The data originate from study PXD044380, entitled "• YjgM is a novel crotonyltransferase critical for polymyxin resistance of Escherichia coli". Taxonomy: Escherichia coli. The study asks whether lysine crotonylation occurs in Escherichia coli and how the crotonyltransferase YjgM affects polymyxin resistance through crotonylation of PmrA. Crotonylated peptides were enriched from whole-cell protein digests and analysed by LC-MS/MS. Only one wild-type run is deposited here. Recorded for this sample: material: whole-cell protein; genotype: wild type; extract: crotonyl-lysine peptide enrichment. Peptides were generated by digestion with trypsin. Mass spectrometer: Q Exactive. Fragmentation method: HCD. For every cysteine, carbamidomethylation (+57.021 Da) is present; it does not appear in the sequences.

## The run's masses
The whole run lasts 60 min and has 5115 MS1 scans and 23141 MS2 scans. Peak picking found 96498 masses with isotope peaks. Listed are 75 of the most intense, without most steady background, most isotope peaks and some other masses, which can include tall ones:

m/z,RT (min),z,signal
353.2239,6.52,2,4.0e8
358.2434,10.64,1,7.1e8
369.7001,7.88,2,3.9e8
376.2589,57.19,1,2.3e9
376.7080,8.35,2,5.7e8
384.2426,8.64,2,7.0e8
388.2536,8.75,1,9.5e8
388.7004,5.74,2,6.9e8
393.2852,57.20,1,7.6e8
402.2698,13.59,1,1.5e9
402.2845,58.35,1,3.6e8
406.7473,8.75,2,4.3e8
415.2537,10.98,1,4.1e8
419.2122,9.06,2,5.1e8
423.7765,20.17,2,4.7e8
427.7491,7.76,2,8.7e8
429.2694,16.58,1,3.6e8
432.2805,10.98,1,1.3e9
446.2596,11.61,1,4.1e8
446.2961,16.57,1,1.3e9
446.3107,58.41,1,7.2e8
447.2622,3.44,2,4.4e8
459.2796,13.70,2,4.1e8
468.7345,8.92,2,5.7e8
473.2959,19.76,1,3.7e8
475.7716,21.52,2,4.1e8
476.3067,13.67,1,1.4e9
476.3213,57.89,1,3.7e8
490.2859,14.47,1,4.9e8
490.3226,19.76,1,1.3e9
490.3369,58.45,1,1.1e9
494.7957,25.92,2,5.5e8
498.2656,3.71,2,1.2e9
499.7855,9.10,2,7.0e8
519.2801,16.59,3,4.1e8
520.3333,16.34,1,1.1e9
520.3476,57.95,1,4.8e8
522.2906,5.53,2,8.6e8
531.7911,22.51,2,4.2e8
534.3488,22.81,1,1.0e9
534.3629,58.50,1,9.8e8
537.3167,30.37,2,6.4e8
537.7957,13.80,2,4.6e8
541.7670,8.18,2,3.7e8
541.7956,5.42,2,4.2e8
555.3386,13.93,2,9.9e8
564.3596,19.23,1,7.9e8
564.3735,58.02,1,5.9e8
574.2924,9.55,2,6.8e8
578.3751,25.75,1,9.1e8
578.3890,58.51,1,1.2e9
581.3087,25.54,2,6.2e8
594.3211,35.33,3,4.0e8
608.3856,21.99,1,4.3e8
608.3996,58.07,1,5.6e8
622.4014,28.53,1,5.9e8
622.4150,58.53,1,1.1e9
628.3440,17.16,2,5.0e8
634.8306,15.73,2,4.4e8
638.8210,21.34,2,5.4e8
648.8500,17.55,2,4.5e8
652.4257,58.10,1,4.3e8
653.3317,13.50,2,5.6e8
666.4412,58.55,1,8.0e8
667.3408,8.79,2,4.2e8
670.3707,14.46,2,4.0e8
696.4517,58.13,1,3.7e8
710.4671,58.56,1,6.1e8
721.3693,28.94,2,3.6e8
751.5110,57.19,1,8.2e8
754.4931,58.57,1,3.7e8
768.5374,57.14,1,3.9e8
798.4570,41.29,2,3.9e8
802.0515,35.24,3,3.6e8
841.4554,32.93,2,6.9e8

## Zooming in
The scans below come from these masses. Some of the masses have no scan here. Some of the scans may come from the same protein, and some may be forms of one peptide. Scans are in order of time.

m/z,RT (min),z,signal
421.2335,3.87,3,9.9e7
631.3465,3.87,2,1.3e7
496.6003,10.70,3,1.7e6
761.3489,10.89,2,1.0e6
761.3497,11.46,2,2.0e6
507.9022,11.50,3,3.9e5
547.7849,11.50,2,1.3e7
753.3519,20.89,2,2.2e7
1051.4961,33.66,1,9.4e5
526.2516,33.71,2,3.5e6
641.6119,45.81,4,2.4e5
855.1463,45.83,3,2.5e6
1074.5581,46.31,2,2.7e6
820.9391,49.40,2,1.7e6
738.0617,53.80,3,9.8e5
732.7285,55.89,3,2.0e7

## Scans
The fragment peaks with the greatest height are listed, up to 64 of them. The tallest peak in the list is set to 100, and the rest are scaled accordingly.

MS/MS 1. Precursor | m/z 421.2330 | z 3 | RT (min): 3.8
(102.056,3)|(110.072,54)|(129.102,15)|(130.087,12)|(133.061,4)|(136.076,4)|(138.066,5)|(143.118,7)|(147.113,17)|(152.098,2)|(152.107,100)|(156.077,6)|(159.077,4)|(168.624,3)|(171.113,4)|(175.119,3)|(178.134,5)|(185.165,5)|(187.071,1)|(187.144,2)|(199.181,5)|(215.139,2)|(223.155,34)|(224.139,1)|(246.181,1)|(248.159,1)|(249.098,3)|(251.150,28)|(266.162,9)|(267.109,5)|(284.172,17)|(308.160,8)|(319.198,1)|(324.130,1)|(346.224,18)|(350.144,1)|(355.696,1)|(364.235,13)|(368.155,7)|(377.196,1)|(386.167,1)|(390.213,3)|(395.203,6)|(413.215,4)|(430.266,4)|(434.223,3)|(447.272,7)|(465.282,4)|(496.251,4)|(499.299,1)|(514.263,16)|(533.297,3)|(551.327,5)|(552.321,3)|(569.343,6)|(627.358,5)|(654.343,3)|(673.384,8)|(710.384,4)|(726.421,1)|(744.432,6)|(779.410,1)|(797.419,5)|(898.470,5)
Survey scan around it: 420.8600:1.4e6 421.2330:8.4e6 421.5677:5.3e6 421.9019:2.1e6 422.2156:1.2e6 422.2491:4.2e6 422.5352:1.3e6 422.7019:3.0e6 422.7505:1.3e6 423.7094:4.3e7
Explained peaks: 147.113 y1, 284.172 y2, 413.215 y3, 514.263 y4, 710.384 y5, 355.696 y5++, 797.419 y6, 898.470 y7, 251.150 b2, 364.235 b3, 465.282 b4, 552.321 b5, 129.102 y1-H2O, 130.087 y1-NH3, 266.162 y2-H2O, 395.203 y3-H2O, 496.251 y4-H2O, 779.410 y6-H2O, 346.224 b3-H2O, 447.272 b4-H2O, 224.139 b4-H2O++, 223.155 a2, 187.144 IT-CO internal, 215.139 IT internal, 249.098 EH-H2O internal, 267.109 EH internal, 350.144 TEH-H2O internal, 368.155 TEH internal, 102.056 immonium E, 110.072 immonium H
Best candidate: HIITSK(cr)TEHK (very strong)
From: Cysteine desulfurase IscS (iscS, P0A6B9)

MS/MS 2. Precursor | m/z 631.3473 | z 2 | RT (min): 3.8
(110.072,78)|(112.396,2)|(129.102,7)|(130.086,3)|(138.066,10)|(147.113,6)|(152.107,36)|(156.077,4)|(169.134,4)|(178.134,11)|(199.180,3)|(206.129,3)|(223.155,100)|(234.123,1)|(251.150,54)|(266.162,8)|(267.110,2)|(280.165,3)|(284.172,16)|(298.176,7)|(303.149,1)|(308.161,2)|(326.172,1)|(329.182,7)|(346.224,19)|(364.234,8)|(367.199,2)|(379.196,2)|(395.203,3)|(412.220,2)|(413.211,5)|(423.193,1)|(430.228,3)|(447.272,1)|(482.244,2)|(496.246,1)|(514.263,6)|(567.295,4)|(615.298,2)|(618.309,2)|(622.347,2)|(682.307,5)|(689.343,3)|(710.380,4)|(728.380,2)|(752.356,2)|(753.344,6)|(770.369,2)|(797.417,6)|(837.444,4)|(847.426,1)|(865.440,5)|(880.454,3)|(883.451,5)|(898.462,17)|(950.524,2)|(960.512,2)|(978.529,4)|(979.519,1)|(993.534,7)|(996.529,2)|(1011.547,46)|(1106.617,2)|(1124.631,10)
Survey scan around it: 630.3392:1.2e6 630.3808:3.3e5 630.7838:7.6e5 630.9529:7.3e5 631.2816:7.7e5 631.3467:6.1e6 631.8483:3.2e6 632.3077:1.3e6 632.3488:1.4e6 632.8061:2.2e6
Same neutral mass as scan 1, in a different charge state and at about the same time. Shared peaks include scan 1's b3, y1, y2, y3, y4, y5, y6 and y7.
Explained peaks: 147.113 y1, 284.172 y2, 413.211 y3, 514.263 y4, 710.380 y5, 797.417 y6, 898.462 y7, 1011.547 y8, 1124.631 y9, 251.150 b2, 364.234 b3, 978.529 b8, 129.102 y1-H2O, 130.086 y1-NH3, 266.162 y2-H2O, 395.203 y3-H2O, 496.246 y4-H2O, 880.454 y7-H2O, 993.534 y8-H2O, 1106.617 y9-H2O, 346.224 b3-H2O, 447.272 b4-H2O, 960.512 b8-H2O, 223.155 a2, 622.347 parent-H2O++, 267.110 EH internal, 280.165 K(cr)T-H2O internal, 298.176 K(cr)T internal, 110.072 immonium H
Best candidate: HIITSK(cr)TEHK (very strong)
From: Cysteine desulfurase IscS (iscS, P0A6B9)

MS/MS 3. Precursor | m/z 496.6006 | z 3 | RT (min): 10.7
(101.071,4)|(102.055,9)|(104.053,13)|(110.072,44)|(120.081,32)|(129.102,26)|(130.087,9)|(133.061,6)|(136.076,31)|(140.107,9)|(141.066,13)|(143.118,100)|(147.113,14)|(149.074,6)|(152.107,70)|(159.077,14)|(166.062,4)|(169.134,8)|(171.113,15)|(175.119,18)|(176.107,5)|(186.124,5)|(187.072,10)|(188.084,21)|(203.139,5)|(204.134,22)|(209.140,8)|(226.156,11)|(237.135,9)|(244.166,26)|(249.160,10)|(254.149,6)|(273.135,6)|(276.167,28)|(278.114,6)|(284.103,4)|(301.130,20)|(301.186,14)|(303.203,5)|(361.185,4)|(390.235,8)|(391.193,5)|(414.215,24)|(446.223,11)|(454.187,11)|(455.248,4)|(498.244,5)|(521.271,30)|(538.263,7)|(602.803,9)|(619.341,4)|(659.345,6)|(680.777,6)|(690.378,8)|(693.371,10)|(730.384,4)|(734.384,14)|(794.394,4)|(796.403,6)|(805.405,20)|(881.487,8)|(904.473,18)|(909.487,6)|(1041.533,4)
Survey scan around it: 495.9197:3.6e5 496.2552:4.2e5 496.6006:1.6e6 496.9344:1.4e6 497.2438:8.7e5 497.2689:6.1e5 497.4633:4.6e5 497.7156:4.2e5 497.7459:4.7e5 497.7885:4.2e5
Explained peaks: 147.113 y1, 204.134 y2, 303.203 y3, 152.107 y3++, 390.235 y4, 619.341 y6, 690.378 y7, 805.405 y8, 904.473 y9, 1041.533 y10, 521.271 y10++, 602.803 y11++, 659.345 y12++, 171.113 b2, 129.102 y1-H2O, 130.087 y1-NH3, 186.124 y2-H2O, 143.118 a2, 159.077 DA-CO internal, 187.072 DA internal, 209.140 HV-CO internal, 237.135 HV internal, 273.135 YH-CO internal, 301.130 YH internal, 414.215 IYH internal, 101.071 immonium Q, 110.072 immonium H, 136.076 immonium Y
Best candidate: GIIYHVDATQSVGK (very strong)
From: Cysteine desulfurase IscS (iscS, P0A6B9)

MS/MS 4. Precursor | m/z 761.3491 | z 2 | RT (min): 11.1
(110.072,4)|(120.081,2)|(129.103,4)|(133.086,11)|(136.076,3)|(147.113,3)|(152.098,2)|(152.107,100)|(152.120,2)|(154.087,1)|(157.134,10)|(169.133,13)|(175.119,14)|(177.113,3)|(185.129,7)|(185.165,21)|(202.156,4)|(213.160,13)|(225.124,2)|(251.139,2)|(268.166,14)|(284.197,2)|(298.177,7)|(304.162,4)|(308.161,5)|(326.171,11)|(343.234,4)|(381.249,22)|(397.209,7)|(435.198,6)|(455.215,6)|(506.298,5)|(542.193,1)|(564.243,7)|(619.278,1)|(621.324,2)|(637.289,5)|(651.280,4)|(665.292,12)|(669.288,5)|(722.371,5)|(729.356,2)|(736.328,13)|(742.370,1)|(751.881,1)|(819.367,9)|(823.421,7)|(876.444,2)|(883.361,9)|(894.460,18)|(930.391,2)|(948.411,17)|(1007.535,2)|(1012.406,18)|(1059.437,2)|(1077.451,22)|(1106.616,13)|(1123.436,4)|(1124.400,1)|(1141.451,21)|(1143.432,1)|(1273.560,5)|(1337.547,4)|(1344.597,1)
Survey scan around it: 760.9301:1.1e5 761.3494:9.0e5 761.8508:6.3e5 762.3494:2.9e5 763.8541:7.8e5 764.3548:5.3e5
Explained peaks: 175.119 y1, 304.162 y2, 435.198 y3, 564.243 y4, 665.292 y5, 736.328 y6, 883.361 y7, 1012.406 y8, 1141.451 y9, 669.288 y10++, 185.129 b2, 381.249 b3, 819.367 y7-CH4SO, 948.411 y8-CH4SO, 1077.451 y9-CH4SO, 1123.436 y9-H2O, 637.289 y10-CH4SO++, 621.324 b5-H2O, 722.371 b6-CH4SO, 894.460 b8-CH4SO, 157.134 a2, 397.209 AK(cr)E internal, 455.215 K(cr)EE internal
Best candidate: IAK(cr)EEM(ox)ATEMER (very strong)
From: Cysteine desulfurase IscS (iscS, P0A6B9)

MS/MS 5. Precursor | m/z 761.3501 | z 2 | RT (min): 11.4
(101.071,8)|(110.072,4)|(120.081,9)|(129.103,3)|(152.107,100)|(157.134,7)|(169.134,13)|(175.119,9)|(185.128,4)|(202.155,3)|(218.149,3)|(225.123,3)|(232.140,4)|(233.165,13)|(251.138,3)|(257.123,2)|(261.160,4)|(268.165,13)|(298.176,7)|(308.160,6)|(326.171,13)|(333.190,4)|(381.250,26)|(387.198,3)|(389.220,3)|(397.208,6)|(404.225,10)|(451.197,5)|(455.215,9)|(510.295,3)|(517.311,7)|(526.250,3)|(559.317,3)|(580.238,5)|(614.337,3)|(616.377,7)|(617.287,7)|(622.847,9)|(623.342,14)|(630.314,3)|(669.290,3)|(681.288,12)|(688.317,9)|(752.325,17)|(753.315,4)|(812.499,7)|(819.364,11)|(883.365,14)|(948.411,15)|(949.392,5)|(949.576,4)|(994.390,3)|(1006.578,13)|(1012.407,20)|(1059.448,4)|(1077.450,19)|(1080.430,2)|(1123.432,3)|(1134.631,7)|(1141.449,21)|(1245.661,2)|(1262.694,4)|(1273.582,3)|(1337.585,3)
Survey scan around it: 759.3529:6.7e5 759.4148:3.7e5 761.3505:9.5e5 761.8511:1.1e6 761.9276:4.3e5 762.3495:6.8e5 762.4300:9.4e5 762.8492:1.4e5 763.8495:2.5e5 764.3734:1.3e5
Same precursor as scan 4 and at about the same time. A modification may sit on another residue here, which would move the fragments between the two sites. Shared peaks include that scan's b2, b3, y1, y7, y8, y9 and y10++.
Explained peaks: 175.119 y1, 451.197 y3, 580.238 y4, 681.288 y5, 752.325 y6, 883.365 y7, 1012.407 y8, 1141.449 y9, 669.290 y10++, 185.128 b2, 381.250 b3, 510.295 b4, 387.198 y3-CH4SO, 617.287 y5-CH4SO, 819.364 y7-CH4SO, 948.411 y8-CH4SO, 994.390 y8-H2O, 1077.450 y9-CH4SO, 1123.432 y9-H2O, 1273.582 y10-CH4SO, 157.134 a2, 397.208 AK(cr)E internal, 455.215 K(cr)EE internal, 526.250 AK(cr)EE internal
Best candidate: IAK(cr)EEMATEM(ox)ER (very strong)
From: Cysteine desulfurase IscS (iscS, P0A6B9)

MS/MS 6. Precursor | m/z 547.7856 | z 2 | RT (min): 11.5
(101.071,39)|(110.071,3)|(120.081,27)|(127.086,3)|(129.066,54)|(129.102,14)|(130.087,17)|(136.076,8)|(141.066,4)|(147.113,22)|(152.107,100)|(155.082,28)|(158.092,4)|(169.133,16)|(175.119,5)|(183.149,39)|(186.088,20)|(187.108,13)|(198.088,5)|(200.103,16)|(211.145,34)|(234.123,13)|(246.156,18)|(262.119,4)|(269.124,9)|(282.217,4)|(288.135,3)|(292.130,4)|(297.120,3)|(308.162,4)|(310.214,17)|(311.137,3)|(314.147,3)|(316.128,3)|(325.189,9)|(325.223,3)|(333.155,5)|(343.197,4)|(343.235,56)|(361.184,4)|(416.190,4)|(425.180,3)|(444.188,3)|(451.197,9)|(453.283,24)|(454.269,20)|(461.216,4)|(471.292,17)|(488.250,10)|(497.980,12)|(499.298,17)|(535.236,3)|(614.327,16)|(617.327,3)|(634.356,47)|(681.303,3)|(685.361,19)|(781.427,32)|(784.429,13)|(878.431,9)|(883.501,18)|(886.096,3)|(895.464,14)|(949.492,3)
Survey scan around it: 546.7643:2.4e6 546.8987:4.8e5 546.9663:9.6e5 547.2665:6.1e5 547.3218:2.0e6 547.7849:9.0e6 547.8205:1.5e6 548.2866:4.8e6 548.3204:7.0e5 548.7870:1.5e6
Explained peaks: 147.113 y1, 343.235 y2, 471.292 y3, 634.356 y4, 781.427 y5, 895.464 y6, 129.066 b2, 200.103 b3, 314.147 b4, 461.216 b5, 129.102 y1-H2O, 130.087 y1-NH3, 325.223 y2-H2O, 453.283 y3-H2O, 454.269 y3-NH3, 617.327 y4-NH3, 297.120 b4-NH3, 444.188 b5-NH3, 101.071 a2, 158.092 AN-CO internal, 186.088 AN internal, 234.123 NF-CO internal, 262.119 NF internal, 292.130 YQ internal, 311.137 FY internal, 325.189 QK(cr) internal, 333.155 ANF internal, 425.180 NFY internal, 488.250 YQK(cr) internal, 120.081 immonium F, 136.076 immonium Y
Best candidate: GAANFYQK(cr)K (very strong)
From: Cysteine desulfurase IscS (iscS, P0A6B9)

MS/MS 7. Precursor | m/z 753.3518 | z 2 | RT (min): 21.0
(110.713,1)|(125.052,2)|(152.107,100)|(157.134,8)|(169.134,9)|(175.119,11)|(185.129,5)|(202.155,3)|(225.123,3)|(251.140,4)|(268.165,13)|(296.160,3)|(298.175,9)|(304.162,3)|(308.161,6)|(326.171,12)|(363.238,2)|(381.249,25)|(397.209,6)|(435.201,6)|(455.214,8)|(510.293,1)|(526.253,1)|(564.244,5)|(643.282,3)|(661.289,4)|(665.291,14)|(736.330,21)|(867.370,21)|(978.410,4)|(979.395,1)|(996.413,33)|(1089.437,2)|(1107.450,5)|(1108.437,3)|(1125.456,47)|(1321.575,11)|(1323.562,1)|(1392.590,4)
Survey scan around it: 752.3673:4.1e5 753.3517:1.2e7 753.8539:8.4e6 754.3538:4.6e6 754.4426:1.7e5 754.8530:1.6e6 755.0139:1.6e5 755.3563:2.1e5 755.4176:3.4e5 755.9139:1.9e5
Against scan 4, this peptide measures about 15.99 Da lighter. The peaks in common include scan 4's b2, b3, y1, y2, y3, y4, y5 and y6. Moved by the same mass, divided by the ion's charge: that scan's y7 to 867.370, y8 to 996.413, y9 to 1125.456, y10++ to 661.289.
Explained peaks: 175.119 y1, 304.162 y2, 435.201 y3, 564.244 y4, 665.291 y5, 736.330 y6, 867.370 y7, 996.413 y8, 1125.456 y9, 1321.575 y10, 661.289 y10++, 185.129 b2, 381.249 b3, 510.293 b4, 978.410 y8-H2O, 979.395 y8-NH3, 1107.450 y9-H2O, 1108.437 y9-NH3, 363.238 b3-H2O, 157.134 a2, 268.165 AK(cr) internal, 298.175 K(cr)E-CO internal, 308.161 K(cr)E-H2O internal, 326.171 K(cr)E internal, 397.209 AK(cr)E internal, 455.214 K(cr)EE internal, 526.253 AK(cr)EE internal
Best candidate: IAK(cr)EEMATEMER (very strong)
From: Cysteine desulfurase IscS (iscS, P0A6B9)

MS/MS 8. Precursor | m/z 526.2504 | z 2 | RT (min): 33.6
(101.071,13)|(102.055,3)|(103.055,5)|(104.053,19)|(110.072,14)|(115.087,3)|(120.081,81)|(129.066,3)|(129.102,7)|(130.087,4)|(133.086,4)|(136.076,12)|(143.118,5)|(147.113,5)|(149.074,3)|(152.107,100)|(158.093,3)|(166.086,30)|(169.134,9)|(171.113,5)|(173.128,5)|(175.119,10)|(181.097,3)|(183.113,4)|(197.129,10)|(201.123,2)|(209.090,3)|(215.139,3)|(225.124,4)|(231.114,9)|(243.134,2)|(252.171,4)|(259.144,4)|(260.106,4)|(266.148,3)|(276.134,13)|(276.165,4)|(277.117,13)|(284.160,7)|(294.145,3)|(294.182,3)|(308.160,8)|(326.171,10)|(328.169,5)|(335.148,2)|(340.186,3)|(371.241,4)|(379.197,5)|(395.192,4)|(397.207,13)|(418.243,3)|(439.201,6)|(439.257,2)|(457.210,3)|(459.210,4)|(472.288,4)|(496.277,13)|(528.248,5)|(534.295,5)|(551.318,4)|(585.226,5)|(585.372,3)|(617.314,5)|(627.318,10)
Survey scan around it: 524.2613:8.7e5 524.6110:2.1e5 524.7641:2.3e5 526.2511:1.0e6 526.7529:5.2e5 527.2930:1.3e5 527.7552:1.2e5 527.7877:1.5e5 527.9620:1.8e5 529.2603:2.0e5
Explained peaks: 166.086 y1, 294.145 y2, 171.113 b2, 496.277 b4, 627.318 b5, 276.134 y2-H2O, 277.117 y2-NH3, 143.118 a2, 379.197 AEK(cr)-H2O internal, 397.207 AEK(cr) internal, 439.201 EK(cr)M-H2O internal, 457.210 EK(cr)M internal, 459.210 K(cr)MM internal, 528.248 AEK(cr)M internal, 101.071 immonium Q, 102.055 immonium E, 104.053 immonium M, 120.081 immonium F
Best candidate: VAEK(cr)MMQF (strong)
From: Cysteine desulfurase IscS (iscS, P0A6B9)

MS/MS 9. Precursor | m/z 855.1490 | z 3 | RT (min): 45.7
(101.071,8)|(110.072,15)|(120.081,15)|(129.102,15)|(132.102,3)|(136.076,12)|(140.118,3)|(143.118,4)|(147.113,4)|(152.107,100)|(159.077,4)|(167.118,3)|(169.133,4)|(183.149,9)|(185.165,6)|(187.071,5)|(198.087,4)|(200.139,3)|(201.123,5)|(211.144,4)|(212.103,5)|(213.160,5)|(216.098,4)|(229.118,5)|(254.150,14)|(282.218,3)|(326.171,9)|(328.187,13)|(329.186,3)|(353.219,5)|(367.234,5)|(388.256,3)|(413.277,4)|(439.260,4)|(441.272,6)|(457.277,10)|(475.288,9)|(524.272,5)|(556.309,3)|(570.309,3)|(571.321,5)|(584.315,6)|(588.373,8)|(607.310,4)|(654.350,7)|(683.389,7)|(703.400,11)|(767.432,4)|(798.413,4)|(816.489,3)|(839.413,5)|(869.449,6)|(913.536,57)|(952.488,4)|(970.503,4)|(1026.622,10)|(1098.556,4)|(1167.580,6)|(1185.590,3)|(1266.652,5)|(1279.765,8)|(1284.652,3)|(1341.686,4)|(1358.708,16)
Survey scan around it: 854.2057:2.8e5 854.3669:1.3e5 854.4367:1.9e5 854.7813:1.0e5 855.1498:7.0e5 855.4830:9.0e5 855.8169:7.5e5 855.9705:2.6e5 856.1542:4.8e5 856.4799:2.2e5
Explained peaks: 147.113 y1, 388.256 y3, 475.288 y4, 588.373 y5, 703.400 y6, 816.489 y7, 913.536 y8, 1026.622 y9, 1279.765 y11, 584.315 b5, 683.389 b6, 798.413 b7, 869.449 b8, 970.503 b9, 1098.556 b10, 1185.590 b11, 1284.652 b12, 1341.686 b13, 129.102 y1-H2O, 457.277 y4-H2O, 952.488 b9-H2O, 1167.580 b11-H2O, 1266.652 b12-H2O, 143.118 a2, 326.171 PID internal, 353.219 VGK(cr) internal, 367.234 GK(cr)L internal, 654.350 PIDLSQ internal, 101.071 immonium Q, 110.072 immonium H, 136.076 immonium Y
Best candidate: GIIYHVDATQSVGK(cr)LPIDLSQLK (strong)
From: Cysteine desulfurase IscS (iscS, P0A6B9)

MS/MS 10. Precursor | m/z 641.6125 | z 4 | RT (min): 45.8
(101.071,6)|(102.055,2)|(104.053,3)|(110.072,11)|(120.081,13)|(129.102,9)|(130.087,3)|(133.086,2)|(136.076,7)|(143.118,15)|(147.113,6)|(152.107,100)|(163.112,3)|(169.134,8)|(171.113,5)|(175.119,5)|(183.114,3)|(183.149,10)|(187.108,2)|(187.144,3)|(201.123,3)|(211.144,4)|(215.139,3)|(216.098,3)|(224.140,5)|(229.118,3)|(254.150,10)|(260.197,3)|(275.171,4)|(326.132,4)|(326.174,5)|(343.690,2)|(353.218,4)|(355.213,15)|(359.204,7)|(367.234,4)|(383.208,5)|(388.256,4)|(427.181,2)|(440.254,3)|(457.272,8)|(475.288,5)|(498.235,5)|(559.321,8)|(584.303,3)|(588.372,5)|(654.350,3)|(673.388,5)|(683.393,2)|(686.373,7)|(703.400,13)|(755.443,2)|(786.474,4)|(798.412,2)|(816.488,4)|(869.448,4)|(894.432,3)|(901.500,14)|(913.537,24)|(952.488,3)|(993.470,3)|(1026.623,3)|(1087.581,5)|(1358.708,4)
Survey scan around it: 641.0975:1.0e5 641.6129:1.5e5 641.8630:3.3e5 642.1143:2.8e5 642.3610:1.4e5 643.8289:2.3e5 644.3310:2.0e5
Same neutral mass as scan 9, at another charge and at about the same time. Recurring here: that scan's y1, y3, y4, y5, y6, y7, y8 and y9.
Explained peaks: 147.113 y1, 260.197 y2, 388.256 y3, 475.288 y4, 588.372 y5, 703.400 y6, 816.488 y7, 913.537 y8, 457.272 y8++, 1026.623 y9, 171.113 b2, 683.393 b6, 798.412 b7, 869.448 b8, 129.102 y1-H2O, 130.087 y1-NH3, 686.373 y6-NH3, 343.690 y6-NH3++, 952.488 b9-H2O, 143.118 a2, 326.174 PID internal, 353.218 VGK(cr) internal, 367.234 GK(cr)L internal, 440.254 SVGK(cr) internal, 654.350 PIDLSQ internal, 101.071 immonium Q, 110.072 immonium H, 136.076 immonium Y
Best candidate: GIIYHVDATQSVGK(cr)LPIDLSQLK (strong)
From: Cysteine desulfurase IscS (iscS, P0A6B9)

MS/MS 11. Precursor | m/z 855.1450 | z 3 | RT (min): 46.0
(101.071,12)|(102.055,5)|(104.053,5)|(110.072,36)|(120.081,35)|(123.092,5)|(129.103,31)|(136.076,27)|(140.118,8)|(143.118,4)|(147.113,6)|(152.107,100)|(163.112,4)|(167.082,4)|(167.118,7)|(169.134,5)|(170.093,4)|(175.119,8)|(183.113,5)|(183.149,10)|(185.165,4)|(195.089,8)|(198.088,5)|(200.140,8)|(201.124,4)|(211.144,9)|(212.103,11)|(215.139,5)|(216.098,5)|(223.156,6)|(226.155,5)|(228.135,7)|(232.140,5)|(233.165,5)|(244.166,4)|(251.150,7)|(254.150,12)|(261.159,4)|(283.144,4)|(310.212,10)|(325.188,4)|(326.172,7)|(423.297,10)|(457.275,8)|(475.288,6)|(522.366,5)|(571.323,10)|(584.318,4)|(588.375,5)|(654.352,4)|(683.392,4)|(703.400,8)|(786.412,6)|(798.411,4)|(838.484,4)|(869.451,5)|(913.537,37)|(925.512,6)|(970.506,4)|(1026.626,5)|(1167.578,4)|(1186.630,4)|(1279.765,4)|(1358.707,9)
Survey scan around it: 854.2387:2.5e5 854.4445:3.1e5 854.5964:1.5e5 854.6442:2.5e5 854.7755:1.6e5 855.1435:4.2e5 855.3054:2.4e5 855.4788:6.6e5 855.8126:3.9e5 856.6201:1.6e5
Same neutral mass as scan 10, at another charge and at about the same time. The peaks in common include scan 10's b8, y1, y4, y5, y6, y8, y8++ and y9.
Explained peaks: 147.113 y1, 475.288 y4, 588.375 y5, 703.400 y6, 913.537 y8, 457.275 y8++, 1026.626 y9, 1279.765 y11, 584.318 b5, 683.392 b6, 798.411 b7, 869.451 b8, 970.506 b9, 129.103 y1-H2O, 1167.578 b11-H2O, 143.118 a2, 326.172 PID internal, 654.352 PIDLSQ internal, 101.071 immonium Q, 110.072 immonium H, 136.076 immonium Y
Best candidate: GIIYHVDATQSVGK(cr)LPIDLSQLK (very strong)
From: Cysteine desulfurase IscS (iscS, P0A6B9)

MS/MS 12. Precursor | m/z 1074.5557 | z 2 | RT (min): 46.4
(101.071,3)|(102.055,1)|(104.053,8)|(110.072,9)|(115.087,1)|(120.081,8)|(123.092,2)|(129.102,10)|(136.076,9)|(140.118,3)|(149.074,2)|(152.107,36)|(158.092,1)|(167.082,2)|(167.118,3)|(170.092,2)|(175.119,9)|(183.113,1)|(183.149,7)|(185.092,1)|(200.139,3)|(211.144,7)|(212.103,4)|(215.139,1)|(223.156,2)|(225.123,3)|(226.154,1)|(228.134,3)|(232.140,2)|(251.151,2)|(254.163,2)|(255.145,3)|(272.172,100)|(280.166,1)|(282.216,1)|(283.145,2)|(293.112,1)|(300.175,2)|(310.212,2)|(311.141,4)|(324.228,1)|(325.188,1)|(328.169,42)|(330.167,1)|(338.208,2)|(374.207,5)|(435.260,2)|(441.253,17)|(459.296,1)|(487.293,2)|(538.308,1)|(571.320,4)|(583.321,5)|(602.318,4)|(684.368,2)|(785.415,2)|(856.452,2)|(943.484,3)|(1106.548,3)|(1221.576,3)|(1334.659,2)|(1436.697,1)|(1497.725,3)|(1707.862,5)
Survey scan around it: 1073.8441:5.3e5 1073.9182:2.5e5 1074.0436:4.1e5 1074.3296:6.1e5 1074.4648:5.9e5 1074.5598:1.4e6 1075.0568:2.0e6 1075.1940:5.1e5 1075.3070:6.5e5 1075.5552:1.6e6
Explained peaks: 175.119 y1, 272.172 y2, 583.321 y5, 684.368 y6, 785.415 y7, 856.452 y8, 943.484 y9, 1106.548 y10, 1221.576 y11, 1334.659 y12, 1497.725 y13, 1707.862 y15, 328.169 b2, 441.253 b3, 538.308 b4, 158.092 y1-NH3, 254.163 y2-H2O, 255.145 y2-NH3, 311.141 b2-NH3, 300.175 a2, 183.149 LP-CO internal, 211.144 LP internal, 282.216 K(cr)L-CO internal, 310.212 K(cr)L internal, 324.228 LPI internal, 374.207 PIY internal, 487.293 LPIY internal, 602.318 PIYLD internal, 104.053 immonium M, 136.076 immonium Y
Best candidate: MK(cr)LPIYLDYSATTPVDPR (very strong)
From: Cysteine desulfurase IscS (iscS, P0A6B9)

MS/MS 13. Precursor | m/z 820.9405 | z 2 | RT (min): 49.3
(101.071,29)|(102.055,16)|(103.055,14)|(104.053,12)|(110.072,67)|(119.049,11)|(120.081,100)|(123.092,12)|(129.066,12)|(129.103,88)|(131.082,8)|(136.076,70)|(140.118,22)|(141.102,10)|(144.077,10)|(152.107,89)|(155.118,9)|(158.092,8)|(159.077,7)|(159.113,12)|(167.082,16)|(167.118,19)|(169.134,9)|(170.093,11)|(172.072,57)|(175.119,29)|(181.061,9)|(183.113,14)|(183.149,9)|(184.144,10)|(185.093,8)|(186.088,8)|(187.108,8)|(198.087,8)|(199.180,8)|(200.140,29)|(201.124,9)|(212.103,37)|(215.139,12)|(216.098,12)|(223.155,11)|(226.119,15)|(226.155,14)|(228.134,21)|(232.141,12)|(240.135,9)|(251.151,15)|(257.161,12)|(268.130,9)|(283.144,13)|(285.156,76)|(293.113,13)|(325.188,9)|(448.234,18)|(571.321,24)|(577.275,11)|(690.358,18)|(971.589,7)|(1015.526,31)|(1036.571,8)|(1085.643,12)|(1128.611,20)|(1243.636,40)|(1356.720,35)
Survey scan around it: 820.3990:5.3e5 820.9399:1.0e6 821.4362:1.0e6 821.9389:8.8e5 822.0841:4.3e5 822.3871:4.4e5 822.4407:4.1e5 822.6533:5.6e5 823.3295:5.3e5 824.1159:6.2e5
Explained peaks: 175.119 y1, 448.234 y4, 577.275 y5, 690.358 y6, 1015.526 y8, 1128.611 y9, 1243.636 y10, 1356.720 y11, 172.072 b2, 285.156 b3, 158.092 y1-NH3, 268.130 b3-NH3, 144.077 a2, 257.161 a3, 102.055 immonium E, 104.053 immonium M
Best candidate: NGIIDLK(cr)ELEAAMR (very strong)
From: Cysteine desulfurase IscS (iscS, P0A6B9)

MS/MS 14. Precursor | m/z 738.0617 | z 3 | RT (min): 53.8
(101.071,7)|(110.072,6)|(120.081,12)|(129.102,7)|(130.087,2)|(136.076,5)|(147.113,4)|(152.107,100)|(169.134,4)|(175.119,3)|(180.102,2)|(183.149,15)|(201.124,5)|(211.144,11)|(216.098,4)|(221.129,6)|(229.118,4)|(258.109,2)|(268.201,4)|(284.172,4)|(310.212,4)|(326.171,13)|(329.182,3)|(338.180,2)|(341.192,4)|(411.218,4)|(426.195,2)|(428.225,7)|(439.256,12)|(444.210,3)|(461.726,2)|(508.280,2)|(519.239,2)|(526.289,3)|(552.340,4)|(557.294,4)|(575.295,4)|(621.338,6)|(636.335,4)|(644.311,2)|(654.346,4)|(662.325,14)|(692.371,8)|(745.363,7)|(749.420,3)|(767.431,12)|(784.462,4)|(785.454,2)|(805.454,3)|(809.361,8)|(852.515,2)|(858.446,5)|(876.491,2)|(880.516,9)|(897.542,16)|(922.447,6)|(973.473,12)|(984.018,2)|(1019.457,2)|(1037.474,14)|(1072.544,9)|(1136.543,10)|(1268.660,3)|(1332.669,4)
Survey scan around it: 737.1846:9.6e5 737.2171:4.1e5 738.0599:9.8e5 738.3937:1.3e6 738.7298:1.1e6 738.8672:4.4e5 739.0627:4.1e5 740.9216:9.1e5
Explained peaks: 147.113 y1, 284.172 y2, 341.192 y3, 428.225 y4, 575.295 y5, 662.325 y6, 809.361 y7, 922.447 y8, 461.726 y8++, 1037.474 y9, 519.239 y9++, 1136.543 y10, 1332.669 y11, 211.144 b2, 439.256 b4, 552.340 b5, 767.431 b7, 880.516 b8, 129.102 y1-H2O, 130.087 y1-NH3, 644.311 y6-H2O, 745.363 y7-CH4SO, 858.446 y8-CH4SO, 973.473 y9-CH4SO, 1019.457 y9-H2O, 1072.544 y10-CH4SO, 1268.660 y11-CH4SO, 749.420 b7-H2O, 183.149 a2, 852.515 a8, 326.171 PID internal, 329.182 LSQ internal, 444.210 DLSQ internal, 526.289 PIDLS internal, 654.346 PIDLSQ internal, 101.071 immonium Q, 110.072 immonium H, 120.081 immonium F
Best candidate: LPIDLSQLK(cr)VDLM(ox)SFSGHK (very strong)
From: Cysteine desulfurase IscS (iscS, P0A6B9)

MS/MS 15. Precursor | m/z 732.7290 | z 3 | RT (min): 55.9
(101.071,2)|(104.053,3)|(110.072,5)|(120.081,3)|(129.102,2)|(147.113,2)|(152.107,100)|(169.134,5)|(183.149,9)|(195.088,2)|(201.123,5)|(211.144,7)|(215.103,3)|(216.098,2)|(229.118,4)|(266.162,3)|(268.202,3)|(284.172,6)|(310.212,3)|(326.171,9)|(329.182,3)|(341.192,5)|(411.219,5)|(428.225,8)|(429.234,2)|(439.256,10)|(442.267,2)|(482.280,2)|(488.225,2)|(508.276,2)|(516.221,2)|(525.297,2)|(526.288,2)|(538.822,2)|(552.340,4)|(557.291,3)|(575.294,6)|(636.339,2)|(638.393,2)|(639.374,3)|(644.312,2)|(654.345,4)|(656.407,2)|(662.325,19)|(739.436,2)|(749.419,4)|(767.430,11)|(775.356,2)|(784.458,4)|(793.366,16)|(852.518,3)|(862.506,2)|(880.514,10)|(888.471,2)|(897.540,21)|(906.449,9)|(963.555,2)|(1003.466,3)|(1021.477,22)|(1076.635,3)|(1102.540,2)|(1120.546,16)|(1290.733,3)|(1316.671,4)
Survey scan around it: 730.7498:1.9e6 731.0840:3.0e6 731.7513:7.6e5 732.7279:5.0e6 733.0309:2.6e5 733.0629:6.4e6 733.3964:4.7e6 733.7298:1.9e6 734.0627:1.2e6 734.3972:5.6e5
Relative to scan 14, the neutral mass is about 16.00 Da lighter. The peaks in common include that scan's b7, b8, y1, y2, y3, y4, y5 and y6. Moved by the same mass: scan 14's y7 to 793.366, y8 to 906.449, y9 to 1021.477, y10 to 1120.546, y11 to 1316.671.
Explained peaks: 147.113 y1, 284.172 y2, 341.192 y3, 428.225 y4, 575.294 y5, 662.325 y6, 793.366 y7, 906.449 y8, 1021.477 y9, 1120.546 y10, 1316.671 y11, 211.144 b2, 439.256 b4, 552.340 b5, 639.374 b6, 767.430 b7, 880.514 b8, 1076.635 b9, 538.822 b9++, 1290.733 b11, 129.102 y1-H2O, 266.162 y2-H2O, 644.312 y6-H2O, 775.356 y7-H2O, 1003.466 y9-H2O, 1102.540 y10-H2O, 749.419 b7-H2O, 862.506 b8-H2O, 183.149 a2, 739.436 a7, 852.518 a8, 195.088 GH internal, 201.123 LS internal, 215.103 VD internal, 216.098 SQ internal, 229.118 ID internal, 310.212 LK(cr) internal, 326.171 PID internal, 329.182 LSQ internal, 429.234 IDLS internal, 442.267 LSQL internal, 526.288 PIDLS internal, 654.345 PIDLSQ internal, 101.071 immonium Q, 104.053 immonium M, 110.072 immonium H, 120.081 immonium F
Best candidate: LPIDLSQLK(cr)VDLMSFSGHK (very strong)
From: Cysteine desulfurase IscS (iscS, P0A6B9)

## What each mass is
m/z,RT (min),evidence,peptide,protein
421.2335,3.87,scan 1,HIITSK(cr)TEHK,iscS
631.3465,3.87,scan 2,HIITSK(cr)TEHK,iscS
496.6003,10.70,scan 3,GIIYHVDATQSVGK,iscS
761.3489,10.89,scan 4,IAK(cr)EEM(ox)ATEMER,iscS
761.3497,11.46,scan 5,IAK(cr)EEMATEM(ox)ER,iscS
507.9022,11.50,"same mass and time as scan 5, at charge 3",IAK(cr)EEMATEM(ox)ER,iscS
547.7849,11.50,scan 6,GAANFYQK(cr)K,iscS
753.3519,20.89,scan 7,IAK(cr)EEMATEMER,iscS
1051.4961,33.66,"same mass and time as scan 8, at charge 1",VAEK(cr)MMQF,iscS
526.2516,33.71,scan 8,VAEK(cr)MMQF,iscS
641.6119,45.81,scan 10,GIIYHVDATQSVGK(cr)LPIDLSQLK,iscS
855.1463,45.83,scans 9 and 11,GIIYHVDATQSVGK(cr)LPIDLSQLK,iscS
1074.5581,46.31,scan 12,MK(cr)LPIYLDYSATTPVDPR,iscS
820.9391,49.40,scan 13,NGIIDLK(cr)ELEAAMR,iscS
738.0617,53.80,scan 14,LPIDLSQLK(cr)VDLM(ox)SFSGHK,iscS
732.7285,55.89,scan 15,LPIDLSQLK(cr)VDLMSFSGHK,iscS

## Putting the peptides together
- Scans 1, 2, 3, 4, 5, 6, 7, 8, 9, 10, 11, 12, 13, 14 and 15: 9 peptides of Cysteine desulfurase IscS (iscS, P0A6B9). These scans cover residues 1-26, 85-93, 96-105, 129-142, 174-206 and 258-269 of its 404 residues.